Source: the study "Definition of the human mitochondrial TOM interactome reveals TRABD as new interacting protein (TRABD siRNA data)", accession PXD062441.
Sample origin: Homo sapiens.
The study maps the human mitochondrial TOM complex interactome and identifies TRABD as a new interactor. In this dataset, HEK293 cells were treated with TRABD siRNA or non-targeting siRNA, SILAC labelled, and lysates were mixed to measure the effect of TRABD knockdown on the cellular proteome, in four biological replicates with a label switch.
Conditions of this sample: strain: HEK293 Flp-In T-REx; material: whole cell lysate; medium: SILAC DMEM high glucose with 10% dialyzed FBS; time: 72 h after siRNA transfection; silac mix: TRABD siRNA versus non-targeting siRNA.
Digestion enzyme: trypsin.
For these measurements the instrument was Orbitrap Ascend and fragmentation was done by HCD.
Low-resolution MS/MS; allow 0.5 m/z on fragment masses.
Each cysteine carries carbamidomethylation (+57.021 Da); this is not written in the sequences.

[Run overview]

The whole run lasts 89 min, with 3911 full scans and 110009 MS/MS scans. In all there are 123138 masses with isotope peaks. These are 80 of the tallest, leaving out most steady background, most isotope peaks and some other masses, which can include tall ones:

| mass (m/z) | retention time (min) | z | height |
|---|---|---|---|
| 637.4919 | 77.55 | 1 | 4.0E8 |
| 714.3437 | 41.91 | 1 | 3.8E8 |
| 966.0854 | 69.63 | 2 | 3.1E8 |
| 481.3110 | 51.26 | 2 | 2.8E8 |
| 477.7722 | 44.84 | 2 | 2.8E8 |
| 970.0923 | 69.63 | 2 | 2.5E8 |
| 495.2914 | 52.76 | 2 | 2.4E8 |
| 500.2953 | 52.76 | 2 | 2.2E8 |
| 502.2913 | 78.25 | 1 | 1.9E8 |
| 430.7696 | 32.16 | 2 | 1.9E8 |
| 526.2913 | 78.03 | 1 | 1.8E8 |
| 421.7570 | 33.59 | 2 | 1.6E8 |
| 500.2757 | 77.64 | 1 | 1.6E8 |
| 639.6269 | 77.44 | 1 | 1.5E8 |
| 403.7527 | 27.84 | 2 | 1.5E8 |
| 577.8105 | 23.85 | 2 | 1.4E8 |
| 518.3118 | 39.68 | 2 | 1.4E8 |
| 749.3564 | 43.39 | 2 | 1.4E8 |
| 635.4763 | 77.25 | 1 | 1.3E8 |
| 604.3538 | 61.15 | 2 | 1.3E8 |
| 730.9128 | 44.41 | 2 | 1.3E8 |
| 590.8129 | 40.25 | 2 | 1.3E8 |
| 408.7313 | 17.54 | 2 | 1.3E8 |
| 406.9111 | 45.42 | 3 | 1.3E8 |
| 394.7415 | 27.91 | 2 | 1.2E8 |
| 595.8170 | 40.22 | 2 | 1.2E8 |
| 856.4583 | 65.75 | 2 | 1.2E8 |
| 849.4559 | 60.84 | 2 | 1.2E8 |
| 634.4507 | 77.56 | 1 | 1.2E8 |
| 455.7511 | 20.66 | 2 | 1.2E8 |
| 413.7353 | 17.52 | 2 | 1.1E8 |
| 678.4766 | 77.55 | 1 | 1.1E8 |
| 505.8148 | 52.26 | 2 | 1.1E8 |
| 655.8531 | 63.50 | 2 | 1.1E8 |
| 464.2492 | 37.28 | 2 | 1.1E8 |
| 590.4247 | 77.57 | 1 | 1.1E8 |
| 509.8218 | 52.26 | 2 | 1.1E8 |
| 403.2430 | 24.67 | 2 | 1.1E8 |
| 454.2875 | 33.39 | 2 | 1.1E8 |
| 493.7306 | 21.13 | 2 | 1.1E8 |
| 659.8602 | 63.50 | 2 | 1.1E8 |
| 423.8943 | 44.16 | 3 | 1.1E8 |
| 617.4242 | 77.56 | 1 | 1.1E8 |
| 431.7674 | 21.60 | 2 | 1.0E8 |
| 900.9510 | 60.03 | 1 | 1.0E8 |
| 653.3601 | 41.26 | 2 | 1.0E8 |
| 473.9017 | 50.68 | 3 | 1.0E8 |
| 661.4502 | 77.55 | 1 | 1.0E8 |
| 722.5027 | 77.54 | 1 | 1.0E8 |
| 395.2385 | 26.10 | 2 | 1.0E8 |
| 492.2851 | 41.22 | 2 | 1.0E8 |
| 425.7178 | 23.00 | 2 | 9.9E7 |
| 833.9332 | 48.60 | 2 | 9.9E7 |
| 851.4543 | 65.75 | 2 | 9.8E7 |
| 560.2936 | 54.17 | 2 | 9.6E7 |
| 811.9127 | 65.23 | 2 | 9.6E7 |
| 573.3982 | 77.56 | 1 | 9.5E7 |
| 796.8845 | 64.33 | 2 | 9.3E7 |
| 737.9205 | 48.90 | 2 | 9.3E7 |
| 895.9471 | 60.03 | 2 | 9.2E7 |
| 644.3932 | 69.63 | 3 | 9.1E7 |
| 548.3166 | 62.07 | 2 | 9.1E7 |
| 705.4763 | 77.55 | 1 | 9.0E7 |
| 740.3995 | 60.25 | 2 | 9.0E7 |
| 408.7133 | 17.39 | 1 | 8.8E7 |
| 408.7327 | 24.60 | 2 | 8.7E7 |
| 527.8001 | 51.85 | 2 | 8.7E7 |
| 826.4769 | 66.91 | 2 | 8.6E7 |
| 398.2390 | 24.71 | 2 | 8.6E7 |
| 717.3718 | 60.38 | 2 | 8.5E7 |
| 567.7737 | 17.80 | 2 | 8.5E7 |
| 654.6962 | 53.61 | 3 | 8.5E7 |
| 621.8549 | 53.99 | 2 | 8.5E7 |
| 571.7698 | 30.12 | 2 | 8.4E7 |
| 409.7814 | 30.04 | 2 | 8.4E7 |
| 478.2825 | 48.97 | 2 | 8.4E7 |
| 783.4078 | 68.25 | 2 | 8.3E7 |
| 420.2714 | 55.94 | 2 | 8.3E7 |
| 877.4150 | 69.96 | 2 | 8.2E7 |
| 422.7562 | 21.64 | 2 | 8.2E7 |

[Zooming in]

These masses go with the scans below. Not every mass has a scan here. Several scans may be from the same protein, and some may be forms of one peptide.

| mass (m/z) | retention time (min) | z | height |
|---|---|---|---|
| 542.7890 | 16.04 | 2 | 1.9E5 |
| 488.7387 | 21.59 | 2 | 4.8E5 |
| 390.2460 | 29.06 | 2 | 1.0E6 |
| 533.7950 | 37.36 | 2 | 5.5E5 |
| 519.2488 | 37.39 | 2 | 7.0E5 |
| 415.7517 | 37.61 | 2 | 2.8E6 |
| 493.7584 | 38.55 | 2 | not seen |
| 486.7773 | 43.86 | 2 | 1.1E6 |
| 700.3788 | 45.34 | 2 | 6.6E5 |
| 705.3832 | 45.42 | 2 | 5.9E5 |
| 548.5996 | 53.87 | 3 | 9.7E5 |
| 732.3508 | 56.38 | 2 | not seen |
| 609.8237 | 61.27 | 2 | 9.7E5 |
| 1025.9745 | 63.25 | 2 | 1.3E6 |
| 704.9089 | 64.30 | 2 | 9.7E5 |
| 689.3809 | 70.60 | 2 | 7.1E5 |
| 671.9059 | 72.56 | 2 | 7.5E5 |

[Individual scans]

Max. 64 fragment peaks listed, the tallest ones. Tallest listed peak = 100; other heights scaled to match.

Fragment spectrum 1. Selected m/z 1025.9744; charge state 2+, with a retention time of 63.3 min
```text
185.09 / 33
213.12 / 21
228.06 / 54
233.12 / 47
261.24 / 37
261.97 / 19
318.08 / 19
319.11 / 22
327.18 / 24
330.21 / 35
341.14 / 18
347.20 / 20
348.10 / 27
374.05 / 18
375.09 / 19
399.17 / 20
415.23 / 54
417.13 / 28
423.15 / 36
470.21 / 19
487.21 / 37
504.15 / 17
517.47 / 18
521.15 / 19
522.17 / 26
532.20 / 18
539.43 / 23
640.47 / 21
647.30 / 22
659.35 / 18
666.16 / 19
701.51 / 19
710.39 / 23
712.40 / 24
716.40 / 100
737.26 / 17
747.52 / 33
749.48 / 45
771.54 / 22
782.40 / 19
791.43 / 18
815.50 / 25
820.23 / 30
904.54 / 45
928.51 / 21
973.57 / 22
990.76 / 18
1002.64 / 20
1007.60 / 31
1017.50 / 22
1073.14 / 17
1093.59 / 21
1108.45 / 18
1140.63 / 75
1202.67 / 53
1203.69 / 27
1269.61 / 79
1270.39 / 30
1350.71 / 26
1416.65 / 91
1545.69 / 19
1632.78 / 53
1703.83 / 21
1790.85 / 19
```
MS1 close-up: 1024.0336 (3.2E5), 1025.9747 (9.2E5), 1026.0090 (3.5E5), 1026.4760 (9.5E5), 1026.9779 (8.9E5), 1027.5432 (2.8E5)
Best candidate: LFSASEFEDPLVGEDTER(+10) (0.99)
Protein: Squalene synthase (FDFT1, P37268)
Labelled peaks: y6 = 716.40, y12 = 1416.65, y11 = 1269.61, y10 = 1140.63, y3 = 415.23, y14 = 1632.78, a2 = 233.12, b2 = 261.24, b3-H2O = 330.21, y1 = 185.09, b3 = 348.10, y7 = 815.50, y15 = 1703.83, y8 = 928.51, y16 = 1790.85, y13 = 1545.69, b7 = 782.40, y5 = 659.35

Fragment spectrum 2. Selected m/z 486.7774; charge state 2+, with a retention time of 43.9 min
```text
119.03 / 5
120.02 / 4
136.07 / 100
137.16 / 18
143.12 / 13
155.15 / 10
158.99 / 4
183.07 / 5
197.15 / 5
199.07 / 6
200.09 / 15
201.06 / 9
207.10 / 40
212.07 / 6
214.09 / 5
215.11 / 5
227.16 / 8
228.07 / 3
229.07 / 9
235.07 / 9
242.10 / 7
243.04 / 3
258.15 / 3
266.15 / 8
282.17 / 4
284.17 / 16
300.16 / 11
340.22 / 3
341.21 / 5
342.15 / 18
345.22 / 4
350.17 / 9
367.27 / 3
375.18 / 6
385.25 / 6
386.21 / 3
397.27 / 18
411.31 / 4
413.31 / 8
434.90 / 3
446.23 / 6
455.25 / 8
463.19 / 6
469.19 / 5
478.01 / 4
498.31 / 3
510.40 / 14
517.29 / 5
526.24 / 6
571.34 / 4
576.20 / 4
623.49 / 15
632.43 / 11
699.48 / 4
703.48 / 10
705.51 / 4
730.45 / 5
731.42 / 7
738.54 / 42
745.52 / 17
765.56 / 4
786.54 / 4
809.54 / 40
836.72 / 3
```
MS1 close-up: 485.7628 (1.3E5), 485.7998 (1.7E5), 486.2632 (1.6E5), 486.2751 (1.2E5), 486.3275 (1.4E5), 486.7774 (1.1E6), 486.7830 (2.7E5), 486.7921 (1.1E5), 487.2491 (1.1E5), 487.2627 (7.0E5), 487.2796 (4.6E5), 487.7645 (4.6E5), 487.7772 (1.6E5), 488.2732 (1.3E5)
Best candidate: YADLLLEK(+8) (0.99)
Protein: Cell division cycle 5-like protein (CDC5L, Q99459)
Labelled peaks: y6 = 738.54, a2 = 207.10, y7 = 809.54, y3 = 397.27, y2 = 284.17, y5 = 623.49, y4 = 510.40, y1 = 155.15, b3 = 350.17, b2 = 235.07, y2-H2O = 266.15, b4 = 463.19

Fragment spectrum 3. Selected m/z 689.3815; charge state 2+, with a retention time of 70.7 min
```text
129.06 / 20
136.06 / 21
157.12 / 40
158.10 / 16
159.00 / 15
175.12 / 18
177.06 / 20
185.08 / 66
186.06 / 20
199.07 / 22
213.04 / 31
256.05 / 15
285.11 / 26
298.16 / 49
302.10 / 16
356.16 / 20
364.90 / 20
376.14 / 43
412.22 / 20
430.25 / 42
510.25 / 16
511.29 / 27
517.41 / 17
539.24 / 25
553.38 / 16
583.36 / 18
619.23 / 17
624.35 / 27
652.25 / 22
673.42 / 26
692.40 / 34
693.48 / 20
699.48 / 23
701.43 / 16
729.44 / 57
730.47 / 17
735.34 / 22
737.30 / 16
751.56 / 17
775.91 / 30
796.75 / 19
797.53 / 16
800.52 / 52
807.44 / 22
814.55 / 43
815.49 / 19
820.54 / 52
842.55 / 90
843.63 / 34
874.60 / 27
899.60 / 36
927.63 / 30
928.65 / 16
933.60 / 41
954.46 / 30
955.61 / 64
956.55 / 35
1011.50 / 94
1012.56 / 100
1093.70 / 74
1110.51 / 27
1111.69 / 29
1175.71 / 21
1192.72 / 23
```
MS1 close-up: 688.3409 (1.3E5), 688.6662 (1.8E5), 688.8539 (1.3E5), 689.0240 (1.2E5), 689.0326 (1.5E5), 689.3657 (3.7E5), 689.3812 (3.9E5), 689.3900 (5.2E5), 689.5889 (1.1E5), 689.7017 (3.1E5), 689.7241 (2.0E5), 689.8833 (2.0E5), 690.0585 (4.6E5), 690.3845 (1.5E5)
Best candidate: NAVCIFYLVLR(+10) (0.99)
Protein: Squalene synthase (FDFT1, P37268)
Labelled peaks: y8 = 1093.70, y1 = 185.08, y6 = 820.54, y2 = 298.16, y7 = 933.60, y5 = 673.42, b3 = 285.11, y9 = 1192.72, Y immonium = 136.06, b10-H2O or y9-NH3 = 1175.71, y4 = 510.25

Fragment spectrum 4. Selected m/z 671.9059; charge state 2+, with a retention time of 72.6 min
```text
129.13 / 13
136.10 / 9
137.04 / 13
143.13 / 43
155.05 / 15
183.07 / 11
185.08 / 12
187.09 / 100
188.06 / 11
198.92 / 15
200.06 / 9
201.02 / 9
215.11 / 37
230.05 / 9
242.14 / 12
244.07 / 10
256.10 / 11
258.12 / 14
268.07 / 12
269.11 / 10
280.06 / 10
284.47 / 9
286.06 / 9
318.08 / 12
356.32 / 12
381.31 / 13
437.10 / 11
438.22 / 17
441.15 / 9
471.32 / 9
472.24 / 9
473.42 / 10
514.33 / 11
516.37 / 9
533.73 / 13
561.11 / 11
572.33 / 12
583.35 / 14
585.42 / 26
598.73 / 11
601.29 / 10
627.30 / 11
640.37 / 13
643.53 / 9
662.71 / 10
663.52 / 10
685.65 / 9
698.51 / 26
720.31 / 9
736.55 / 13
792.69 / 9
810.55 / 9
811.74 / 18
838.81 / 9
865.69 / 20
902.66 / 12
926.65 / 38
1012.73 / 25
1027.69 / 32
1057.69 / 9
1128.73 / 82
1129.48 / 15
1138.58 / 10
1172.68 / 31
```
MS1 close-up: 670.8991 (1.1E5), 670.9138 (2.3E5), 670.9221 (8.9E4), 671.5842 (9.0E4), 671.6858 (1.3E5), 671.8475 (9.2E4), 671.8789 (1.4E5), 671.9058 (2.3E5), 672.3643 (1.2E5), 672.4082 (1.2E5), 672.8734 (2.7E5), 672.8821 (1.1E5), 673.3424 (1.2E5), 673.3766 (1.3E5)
Best candidate: TLTTDILFGLLK(+8) (0.99)
Protein: Probable ATP-dependent RNA helicase DHX40 (DHX40, Q8IX18)
Labelled peaks: a2 = 187.09, y10 = 1128.73, y8 = 926.65, b2 = 215.11, y9 = 1027.69, y6 = 698.51, y5 = 585.42, y4 = 438.22, y1 = 155.05, y3 = 381.31, b5-H2O = 514.33, b6-H2O = 627.30, b10-H2O = 1057.69

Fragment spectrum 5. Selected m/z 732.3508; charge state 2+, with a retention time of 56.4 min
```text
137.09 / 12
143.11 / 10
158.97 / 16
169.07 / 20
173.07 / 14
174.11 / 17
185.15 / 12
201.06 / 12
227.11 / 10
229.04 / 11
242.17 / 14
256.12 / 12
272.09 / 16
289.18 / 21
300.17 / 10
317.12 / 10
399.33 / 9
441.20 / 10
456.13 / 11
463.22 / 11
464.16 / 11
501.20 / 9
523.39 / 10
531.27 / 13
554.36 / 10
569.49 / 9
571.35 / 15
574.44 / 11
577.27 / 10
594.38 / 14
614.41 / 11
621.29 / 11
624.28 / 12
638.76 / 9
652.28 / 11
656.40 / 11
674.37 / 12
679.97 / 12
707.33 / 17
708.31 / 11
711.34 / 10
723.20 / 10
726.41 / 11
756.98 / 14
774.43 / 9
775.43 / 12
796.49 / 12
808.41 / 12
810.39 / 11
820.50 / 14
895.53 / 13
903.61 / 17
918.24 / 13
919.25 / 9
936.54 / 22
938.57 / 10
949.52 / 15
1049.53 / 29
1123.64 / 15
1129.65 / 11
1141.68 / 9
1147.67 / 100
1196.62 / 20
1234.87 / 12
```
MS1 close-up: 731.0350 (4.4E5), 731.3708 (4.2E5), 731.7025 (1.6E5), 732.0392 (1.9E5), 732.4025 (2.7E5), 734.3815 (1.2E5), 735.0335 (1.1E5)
Best candidate: APVFLQFCDSGGR(+10) (0.99)
Protein: Membralin (TMEM259, Q4ZIN3)
Labelled peaks: b10-H2O = 1147.67, y9 = 1049.53, y8 = 936.54, b2 = 169.07, y10 = 1196.62, y2 = 242.17, y1 = 185.15, y7 = 808.41, b6 = 656.40, y5 = 501.20

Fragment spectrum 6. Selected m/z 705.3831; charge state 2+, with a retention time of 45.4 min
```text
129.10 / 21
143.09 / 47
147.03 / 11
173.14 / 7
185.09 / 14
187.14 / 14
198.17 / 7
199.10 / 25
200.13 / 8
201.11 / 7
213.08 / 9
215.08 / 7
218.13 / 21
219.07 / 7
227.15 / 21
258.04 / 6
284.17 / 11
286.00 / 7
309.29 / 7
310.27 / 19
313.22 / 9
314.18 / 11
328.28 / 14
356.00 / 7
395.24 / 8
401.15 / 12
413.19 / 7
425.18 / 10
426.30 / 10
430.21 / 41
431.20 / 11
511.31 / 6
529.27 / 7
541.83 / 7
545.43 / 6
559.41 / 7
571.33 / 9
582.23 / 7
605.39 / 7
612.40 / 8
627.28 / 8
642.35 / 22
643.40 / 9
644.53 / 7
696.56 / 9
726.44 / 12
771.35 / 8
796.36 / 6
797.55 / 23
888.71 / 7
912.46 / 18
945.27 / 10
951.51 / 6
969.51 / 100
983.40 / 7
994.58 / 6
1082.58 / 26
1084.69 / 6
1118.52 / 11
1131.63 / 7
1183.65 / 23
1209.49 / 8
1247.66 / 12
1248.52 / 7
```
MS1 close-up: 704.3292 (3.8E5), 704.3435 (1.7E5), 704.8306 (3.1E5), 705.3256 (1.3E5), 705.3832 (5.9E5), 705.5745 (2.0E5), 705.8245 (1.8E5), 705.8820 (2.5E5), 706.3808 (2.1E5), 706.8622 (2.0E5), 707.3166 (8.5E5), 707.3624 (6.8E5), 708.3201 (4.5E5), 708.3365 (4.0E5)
Best candidate: LLTIGDANGEIQR(+10) (0.99)
Protein: Histone-arginine methyltransferase CARM1 (CARM1, Q86X55)
Labelled peaks: y9 = 969.51, y10 = 1082.58, a2 = 199.10, y11 = 1183.65, y7 = 797.55, b2 = 227.15, b3-H2O = 310.27, y8 = 912.46, b3 = 328.28, y1 = 185.09, y6 = 726.44, y3 = 426.30, parent-H2O(2+) = 696.56, y2 = 313.22, y5 = 612.40, y10(2+) = 541.83, y9-H2O = 951.51

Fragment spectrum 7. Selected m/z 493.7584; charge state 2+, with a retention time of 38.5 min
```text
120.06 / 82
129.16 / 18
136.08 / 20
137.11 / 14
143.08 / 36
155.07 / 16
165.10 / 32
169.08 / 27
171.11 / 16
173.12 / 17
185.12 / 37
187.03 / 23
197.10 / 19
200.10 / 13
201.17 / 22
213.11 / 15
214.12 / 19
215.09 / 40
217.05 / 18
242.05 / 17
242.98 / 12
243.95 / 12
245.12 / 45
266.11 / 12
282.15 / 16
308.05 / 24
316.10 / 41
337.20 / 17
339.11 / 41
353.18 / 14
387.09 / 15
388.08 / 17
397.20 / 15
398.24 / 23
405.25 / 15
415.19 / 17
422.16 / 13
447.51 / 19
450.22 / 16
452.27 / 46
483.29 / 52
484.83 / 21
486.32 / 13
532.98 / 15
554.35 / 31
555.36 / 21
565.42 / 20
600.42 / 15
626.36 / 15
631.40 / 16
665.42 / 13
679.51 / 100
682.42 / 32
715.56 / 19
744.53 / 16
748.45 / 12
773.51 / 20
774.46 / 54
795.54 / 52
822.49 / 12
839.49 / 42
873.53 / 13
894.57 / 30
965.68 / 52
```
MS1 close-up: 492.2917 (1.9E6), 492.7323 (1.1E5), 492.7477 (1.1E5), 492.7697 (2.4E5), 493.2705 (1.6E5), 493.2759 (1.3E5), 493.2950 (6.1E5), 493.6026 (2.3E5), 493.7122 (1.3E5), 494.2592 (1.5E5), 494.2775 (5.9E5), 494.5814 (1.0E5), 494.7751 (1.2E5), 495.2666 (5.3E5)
Best candidate: FCNLIGPR(+10) (0.99)
Protein: Probable ATP-dependent RNA helicase DHX40 (DHX40, Q8IX18)
Labelled peaks: y6 = 679.51, y4 = 452.27, y7 = 839.49, y3 = 339.11, y1 = 185.12, b2 = 308.05, parent-H2O(2+) = 484.83, y5 = 565.42, y2 = 282.15, b3-NH3 = 405.25, b3 = 422.16

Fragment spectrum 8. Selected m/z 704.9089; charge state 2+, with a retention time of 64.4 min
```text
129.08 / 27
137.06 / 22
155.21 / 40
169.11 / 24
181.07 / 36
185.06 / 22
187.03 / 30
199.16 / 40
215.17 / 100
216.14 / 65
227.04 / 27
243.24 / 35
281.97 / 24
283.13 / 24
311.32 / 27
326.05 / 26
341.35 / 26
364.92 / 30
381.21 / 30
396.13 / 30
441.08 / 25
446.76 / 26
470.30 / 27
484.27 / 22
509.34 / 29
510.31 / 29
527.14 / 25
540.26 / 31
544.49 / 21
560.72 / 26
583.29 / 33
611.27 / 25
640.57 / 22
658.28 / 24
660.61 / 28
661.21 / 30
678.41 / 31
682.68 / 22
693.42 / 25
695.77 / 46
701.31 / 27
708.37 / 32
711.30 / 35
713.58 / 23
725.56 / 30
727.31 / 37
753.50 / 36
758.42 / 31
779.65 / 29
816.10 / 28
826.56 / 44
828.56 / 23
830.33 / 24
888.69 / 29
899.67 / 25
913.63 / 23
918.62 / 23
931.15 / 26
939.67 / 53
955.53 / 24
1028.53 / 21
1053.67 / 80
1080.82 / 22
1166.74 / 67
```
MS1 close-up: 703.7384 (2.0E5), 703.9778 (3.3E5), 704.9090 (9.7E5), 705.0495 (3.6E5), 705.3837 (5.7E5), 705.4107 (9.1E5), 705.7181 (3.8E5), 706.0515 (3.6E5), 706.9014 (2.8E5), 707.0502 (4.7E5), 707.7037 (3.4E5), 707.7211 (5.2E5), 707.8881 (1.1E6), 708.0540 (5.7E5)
Best candidate: EILNLTSELLQK(+8) (0.99)
Protein: Actin-histidine N-methyltransferase (SETD3, Q86TU7)
Labelled peaks: a2 = 215.17, y9 = 1053.67, y10 = 1166.74, y8 = 939.67, parent-H2O(2+) = 695.77, y7 = 826.56, y1 = 155.21, b7-H2O = 753.50, b2 = 243.24, b5 = 583.29, y6 = 725.56, y4 = 509.34, b4 = 470.30, y11(2+) = 640.57

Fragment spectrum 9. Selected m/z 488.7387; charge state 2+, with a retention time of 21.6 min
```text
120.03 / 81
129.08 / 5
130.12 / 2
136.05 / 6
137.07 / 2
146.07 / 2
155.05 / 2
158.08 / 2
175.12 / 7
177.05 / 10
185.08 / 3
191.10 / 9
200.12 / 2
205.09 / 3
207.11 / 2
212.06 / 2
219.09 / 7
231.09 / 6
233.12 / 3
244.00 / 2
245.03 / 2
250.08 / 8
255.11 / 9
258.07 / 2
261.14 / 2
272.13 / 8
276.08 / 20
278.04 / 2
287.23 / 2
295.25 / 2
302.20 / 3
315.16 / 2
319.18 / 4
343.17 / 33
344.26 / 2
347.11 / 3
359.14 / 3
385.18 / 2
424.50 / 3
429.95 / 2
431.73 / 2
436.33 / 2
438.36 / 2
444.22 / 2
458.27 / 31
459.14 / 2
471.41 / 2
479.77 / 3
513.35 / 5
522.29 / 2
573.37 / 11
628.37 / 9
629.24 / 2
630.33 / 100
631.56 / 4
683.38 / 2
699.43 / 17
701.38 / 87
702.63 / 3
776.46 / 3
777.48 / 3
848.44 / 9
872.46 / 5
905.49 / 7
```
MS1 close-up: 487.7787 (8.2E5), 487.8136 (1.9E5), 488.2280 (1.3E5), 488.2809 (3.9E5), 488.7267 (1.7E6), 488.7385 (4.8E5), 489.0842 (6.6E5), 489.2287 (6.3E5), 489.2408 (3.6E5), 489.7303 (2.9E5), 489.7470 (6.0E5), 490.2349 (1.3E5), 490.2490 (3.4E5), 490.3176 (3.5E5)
Best candidate: NYADQISR(+10) (0.90)
Protein: C-Jun-amino-terminal kinase-interacting protein 4 (SPAG9, O60271) (or a close relative)
Labelled peaks: y6 = 699.43, y5 = 628.37, y2-NH3 = 255.11, a2 = 250.08, y2 = 272.13, Y immonium = 136.05, y4 = 513.35, y1 = 185.08, parent-H2O(2+) = 479.77, b2-NH3 = 261.14, y3 = 385.18, b2 = 278.04, y5 13C = 629.24

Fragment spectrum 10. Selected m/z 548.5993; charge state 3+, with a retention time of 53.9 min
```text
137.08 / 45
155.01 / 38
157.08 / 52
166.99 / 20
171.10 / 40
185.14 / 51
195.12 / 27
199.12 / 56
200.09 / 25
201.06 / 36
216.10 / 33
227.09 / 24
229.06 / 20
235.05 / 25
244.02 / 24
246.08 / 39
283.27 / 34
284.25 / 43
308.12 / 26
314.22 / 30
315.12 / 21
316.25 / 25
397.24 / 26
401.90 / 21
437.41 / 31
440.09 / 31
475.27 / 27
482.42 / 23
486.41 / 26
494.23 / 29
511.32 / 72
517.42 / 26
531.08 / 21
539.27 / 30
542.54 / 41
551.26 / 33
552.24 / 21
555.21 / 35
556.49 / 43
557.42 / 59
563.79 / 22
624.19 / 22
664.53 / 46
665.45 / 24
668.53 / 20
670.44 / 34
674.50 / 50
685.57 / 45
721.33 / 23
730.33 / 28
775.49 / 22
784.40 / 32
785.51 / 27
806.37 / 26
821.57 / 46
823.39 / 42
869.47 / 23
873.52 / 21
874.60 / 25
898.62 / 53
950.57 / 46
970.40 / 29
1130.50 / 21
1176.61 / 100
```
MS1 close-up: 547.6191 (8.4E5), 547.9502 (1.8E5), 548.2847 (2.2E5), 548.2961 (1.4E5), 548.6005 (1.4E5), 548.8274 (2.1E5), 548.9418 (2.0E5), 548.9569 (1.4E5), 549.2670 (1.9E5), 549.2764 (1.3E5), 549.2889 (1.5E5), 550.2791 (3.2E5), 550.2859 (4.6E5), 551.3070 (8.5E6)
Best candidate: CLGHPEEFYNLVR(+10) (0.99)
Protein: Squalene synthase (FDFT1, P37268)
Labelled peaks: y9 = 1176.61, y4 = 511.32, y1 = 185.14, y5 = 674.50, y7 = 950.57, y6 = 821.57, y2 = 284.25, b7 = 823.39, a2 = 246.08, b5(2+) = 283.27, b8 = 970.40, b12(2+) = 730.33, y3 = 397.24, b12-H2O(2+) = 721.33, b10(2+) = 624.19

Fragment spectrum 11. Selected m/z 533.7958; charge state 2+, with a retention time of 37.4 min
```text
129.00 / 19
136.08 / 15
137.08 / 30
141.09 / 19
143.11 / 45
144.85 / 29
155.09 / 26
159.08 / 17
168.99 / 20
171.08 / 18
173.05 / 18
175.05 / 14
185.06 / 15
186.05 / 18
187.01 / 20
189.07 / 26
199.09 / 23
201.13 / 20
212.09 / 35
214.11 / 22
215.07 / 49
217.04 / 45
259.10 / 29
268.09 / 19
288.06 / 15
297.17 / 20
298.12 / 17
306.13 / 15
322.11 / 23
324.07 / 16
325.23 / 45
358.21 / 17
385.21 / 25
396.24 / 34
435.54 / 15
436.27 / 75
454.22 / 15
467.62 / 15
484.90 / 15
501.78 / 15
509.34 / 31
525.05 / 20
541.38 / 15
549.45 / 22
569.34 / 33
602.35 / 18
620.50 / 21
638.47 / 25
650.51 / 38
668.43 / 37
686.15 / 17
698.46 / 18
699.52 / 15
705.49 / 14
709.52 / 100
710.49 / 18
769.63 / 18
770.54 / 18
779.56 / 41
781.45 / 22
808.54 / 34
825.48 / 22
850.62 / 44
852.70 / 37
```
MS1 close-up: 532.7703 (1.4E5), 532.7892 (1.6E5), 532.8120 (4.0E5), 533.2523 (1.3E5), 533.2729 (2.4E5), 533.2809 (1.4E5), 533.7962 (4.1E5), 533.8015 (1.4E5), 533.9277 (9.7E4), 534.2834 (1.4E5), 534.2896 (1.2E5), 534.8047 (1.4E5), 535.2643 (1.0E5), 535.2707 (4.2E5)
Best candidate: TDAETLPALK(+8) (0.99)
Protein: Bifunctional 3'-phosphoadenosine 5'-phosphosulfate synthase 1 (PAPSS1, O43252)
Labelled peaks: y4 = 436.27, b2 = 217.04, y8 = 850.62, y7 = 779.56, y6 = 650.51, y1-H2O = 137.08, a2 = 189.07, y1 = 155.09, b2-H2O = 199.09, y5 = 549.45, b8-H2O = 781.45, parent-H2O(2+) = 525.05, y2 = 268.09, b3 = 288.06

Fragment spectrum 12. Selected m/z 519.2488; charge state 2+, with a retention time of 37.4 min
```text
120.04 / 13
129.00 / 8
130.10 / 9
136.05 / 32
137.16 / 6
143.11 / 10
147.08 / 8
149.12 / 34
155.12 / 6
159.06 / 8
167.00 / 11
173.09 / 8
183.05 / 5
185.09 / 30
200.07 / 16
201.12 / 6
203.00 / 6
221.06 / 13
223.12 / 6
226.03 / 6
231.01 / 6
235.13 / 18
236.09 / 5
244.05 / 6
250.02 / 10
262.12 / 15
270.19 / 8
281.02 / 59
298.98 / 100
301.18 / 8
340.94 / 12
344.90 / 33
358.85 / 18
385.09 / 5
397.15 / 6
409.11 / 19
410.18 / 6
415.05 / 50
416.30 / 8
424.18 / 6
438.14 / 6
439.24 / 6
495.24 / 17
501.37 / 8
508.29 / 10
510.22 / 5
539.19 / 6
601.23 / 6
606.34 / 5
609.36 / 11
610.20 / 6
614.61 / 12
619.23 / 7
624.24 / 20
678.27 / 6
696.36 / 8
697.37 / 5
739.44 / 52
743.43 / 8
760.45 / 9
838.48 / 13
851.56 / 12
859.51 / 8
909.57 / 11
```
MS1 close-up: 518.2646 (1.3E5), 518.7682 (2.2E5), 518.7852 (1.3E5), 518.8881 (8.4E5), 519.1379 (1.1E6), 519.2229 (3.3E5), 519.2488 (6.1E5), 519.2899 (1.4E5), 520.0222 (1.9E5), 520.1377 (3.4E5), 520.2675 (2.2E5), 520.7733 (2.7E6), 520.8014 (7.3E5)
Best candidate: GAAVDEYFR(+10) (0.99)
Protein: Histone-arginine methyltransferase CARM1 (CARM1, Q86X55)
Labelled peaks: b4 = 298.98, b4-H2O = 281.02, y5 = 739.44, Y immonium = 136.05, y1 = 185.09, y4 = 624.24, y3 = 495.24, b3 = 200.07, y6 = 838.48, F immonium = 120.04, y1-H2O = 167.00, y7 = 909.57, b2 = 129.00, a7 = 678.27, y4-H2O = 606.34, parent-H2O(2+) = 510.22

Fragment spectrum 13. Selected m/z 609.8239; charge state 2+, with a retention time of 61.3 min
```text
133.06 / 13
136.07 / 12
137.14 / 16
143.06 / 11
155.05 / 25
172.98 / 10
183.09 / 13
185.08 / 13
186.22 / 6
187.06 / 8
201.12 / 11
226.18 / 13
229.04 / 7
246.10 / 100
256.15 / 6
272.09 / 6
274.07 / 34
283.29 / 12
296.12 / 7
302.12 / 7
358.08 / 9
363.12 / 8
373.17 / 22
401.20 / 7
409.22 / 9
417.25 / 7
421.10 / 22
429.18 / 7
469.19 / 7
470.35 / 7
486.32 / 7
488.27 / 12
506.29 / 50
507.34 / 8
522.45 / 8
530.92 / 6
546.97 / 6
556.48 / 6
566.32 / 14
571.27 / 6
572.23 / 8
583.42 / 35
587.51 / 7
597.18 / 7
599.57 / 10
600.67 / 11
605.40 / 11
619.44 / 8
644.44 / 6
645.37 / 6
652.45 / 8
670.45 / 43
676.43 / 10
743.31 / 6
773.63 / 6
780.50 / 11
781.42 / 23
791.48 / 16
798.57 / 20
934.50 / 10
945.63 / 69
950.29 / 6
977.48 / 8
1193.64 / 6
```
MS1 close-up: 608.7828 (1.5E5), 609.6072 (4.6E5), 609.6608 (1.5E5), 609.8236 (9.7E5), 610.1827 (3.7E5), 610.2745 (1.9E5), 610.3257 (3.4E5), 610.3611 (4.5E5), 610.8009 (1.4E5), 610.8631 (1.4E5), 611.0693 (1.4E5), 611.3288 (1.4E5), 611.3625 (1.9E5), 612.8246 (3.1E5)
Best candidate: CLFQSPLFAK(+8) (0.99)
Protein: Histone-arginine methyltransferase CARM1 (CARM1, Q86X55)
Labelled peaks: a2 = 246.10, y8 = 945.63, y6 = 670.45, y5 = 583.42, b2 = 274.07, y1 = 155.05, y7-NH3 = 781.42, y3 = 373.17, b3 = 421.10, y7 = 798.57, y1-H2O = 137.14, y5-NH3 = 566.32, y2 = 226.18, a1 = 133.06, y7-H2O = 780.50, parent-H2O(2+) = 600.67, y6-H2O = 652.45, b5-NH3 = 619.44, y4 = 486.32, y4-NH3 = 469.19, b2-H2O = 256.15

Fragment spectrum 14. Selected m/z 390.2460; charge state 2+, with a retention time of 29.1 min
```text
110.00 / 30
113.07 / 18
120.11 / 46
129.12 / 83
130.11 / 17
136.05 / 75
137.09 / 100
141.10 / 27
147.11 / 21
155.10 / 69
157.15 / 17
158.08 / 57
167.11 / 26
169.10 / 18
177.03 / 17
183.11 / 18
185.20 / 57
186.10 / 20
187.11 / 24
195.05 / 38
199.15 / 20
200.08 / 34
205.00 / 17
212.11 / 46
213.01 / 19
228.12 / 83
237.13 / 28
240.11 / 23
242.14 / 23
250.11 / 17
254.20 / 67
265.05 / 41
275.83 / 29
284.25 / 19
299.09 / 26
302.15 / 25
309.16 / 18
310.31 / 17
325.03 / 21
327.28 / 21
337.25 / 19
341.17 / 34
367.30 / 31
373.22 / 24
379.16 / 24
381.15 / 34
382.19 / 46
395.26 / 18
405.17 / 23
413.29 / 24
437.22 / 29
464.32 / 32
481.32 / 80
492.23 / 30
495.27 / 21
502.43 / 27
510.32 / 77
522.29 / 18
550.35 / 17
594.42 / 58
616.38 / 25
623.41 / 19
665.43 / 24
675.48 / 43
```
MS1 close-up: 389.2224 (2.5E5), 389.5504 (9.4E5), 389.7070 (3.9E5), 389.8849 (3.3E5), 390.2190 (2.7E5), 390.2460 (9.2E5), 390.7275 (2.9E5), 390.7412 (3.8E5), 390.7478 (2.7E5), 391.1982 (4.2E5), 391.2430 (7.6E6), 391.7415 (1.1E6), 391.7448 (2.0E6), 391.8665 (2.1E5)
Best candidate: NALNIVK(+8) (0.99)
Protein: C-Jun-amino-terminal kinase-interacting protein 4 (SPAG9, O60271)
Labelled peaks: y1-H2O = 137.09, y4 = 481.32, y1 = 155.10, y2 = 254.20, y5 = 594.42, a2 = 158.08, parent-H2O(2+) = 381.15, y3 = 367.30, y2-NH3 = 237.13, b3 = 299.09, b4 = 413.29, y6 = 665.43, b2 = 186.10, b4-H2O = 395.26, b2-NH3 = 169.10

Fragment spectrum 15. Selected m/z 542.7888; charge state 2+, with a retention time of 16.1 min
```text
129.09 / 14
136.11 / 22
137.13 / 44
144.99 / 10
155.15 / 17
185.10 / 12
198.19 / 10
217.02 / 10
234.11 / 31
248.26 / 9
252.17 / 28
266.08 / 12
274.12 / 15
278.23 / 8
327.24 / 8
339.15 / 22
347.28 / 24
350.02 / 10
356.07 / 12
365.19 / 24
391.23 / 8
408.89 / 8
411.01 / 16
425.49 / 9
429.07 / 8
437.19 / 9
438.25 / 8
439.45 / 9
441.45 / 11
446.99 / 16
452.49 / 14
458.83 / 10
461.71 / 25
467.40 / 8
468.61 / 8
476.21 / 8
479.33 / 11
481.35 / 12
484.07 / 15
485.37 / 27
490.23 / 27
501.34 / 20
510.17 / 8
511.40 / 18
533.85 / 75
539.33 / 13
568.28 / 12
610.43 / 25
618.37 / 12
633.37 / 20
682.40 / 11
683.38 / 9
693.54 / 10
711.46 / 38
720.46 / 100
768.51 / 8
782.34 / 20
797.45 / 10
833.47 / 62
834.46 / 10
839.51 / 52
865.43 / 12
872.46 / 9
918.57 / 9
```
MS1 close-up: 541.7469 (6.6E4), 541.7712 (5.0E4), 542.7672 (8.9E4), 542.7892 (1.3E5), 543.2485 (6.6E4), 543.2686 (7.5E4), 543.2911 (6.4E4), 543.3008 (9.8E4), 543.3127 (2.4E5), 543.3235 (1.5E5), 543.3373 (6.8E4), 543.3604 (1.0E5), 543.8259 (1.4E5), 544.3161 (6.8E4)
Best candidate: SGTGATATVSPK(+8) (0.99)
Protein: Actin-histidine N-methyltransferase (SETD3, Q86TU7)
Labelled peaks: parent-H2O(2+) = 533.85, b10 = 833.47, y9 = 839.51, y1-H2O = 137.13, y7 = 711.46, y2-H2O = 234.11, y2 = 252.17, y6 = 610.43, y3 = 339.15, y8 = 782.34, y1 = 155.15, y5 = 539.33, b2 = 144.99, b10 13C = 834.46

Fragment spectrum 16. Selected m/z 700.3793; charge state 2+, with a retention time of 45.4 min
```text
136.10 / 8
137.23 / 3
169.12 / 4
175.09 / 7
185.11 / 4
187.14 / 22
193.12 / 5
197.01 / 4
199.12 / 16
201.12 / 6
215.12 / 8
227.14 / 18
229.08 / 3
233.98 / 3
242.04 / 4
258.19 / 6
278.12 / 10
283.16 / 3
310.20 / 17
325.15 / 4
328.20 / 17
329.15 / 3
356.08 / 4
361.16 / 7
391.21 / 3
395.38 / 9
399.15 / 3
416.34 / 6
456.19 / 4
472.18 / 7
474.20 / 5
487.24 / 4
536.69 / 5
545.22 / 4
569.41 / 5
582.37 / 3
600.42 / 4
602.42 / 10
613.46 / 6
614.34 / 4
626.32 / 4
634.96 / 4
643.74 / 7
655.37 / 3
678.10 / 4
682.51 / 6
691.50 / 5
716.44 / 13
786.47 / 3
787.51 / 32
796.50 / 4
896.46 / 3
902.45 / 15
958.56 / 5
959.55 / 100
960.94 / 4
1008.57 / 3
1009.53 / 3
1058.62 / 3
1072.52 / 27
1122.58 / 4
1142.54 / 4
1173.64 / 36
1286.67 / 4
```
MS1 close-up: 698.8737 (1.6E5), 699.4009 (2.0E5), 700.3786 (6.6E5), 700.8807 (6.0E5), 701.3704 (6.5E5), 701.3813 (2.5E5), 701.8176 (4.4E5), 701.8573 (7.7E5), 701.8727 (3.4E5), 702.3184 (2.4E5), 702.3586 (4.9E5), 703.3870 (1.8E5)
Relative to scan 6, the neutral mass is about 10.01 Da lighter. Shared peaks include scan 6's b2 and b3. Shifted by that mass: that scan's y1 to 175.09, y3 to 416.34, y5 to 602.42, y6 to 716.44, y7 to 787.51.
Best candidate: LLTIGDANGEIQR (0.99)
Protein: Histone-arginine methyltransferase CARM1 (CARM1, Q86X55)
Labelled peaks: y9 = 959.55, y11 = 1173.64, y7 = 787.51, y10 = 1072.52, b2 = 227.14, b3-H2O = 310.20, b3 = 328.20, a2 = 199.12, y8 = 902.45, y6 = 716.44, y5 = 602.42, y1 = 175.09, b6 = 613.46, y3 = 416.34, parent-H2O(2+) = 691.50, y4 = 545.22, y12 = 1286.67

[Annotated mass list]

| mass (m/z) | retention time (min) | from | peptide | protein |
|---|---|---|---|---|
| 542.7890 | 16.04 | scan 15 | SGTGATATVSPK(+8) | SETD3 |
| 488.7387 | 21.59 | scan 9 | NYADQISR(+10) | SPAG9 (or a close relative) |
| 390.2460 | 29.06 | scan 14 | NALNIVK(+8) | SPAG9 |
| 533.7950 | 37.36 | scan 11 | TDAETLPALK(+8) | PAPSS1 |
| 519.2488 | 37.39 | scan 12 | GAAVDEYFR(+10) | CARM1 |
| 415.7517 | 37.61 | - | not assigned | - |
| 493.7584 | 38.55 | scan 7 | FCNLIGPR(+10) | DHX40 |
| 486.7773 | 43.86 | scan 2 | YADLLLEK(+8) | CDC5L |
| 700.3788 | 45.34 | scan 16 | LLTIGDANGEIQR | CARM1 |
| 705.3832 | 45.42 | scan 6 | LLTIGDANGEIQR(+10) | CARM1 |
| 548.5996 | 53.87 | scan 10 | CLGHPEEFYNLVR(+10) | FDFT1 |
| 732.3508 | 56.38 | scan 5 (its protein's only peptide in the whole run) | APVFLQFCDSGGR(+10) | TMEM259 (rests on one peptide) |
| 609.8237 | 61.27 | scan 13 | CLFQSPLFAK(+8) | CARM1 |
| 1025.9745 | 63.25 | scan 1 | LFSASEFEDPLVGEDTER(+10) | FDFT1 |
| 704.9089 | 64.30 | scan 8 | EILNLTSELLQK(+8) | SETD3 |
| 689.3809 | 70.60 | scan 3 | NAVCIFYLVLR(+10) | FDFT1 |
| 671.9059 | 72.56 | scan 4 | TLTTDILFGLLK(+8) | DHX40 |

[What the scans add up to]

- Scans 1, 3 and 10: 3 peptides of Squalene synthase (FDFT1, P37268). These scans cover residues 6-18, 67-77 and 186-203 of its 417 residues.
- Scans 4 and 7: 2 peptides of Probable ATP-dependent RNA helicase DHX40 (DHX40, Q8IX18). These scans cover residues 179-190 and 241-248 of its 779 residues.
- Scans 6, 12, 13 and 16: 3 peptides of Histone-arginine methyltransferase CARM1 (CARM1, Q86X55). These scans cover residues 37-49, 328-336 and 420-429 of its 608 residues.
- Scans 8 and 15: 2 peptides of Actin-histidine N-methyltransferase (SETD3, Q86TU7). These scans cover residues 12-35 of its 594 residues.
- Scans 9 and 14: 2 peptides of C-Jun-amino-terminal kinase-interacting protein 4 (SPAG9, O60271). These scans cover residues 137-144 and 425-431 of its 1321 residues. 1 of the peptides could also come from a close relative.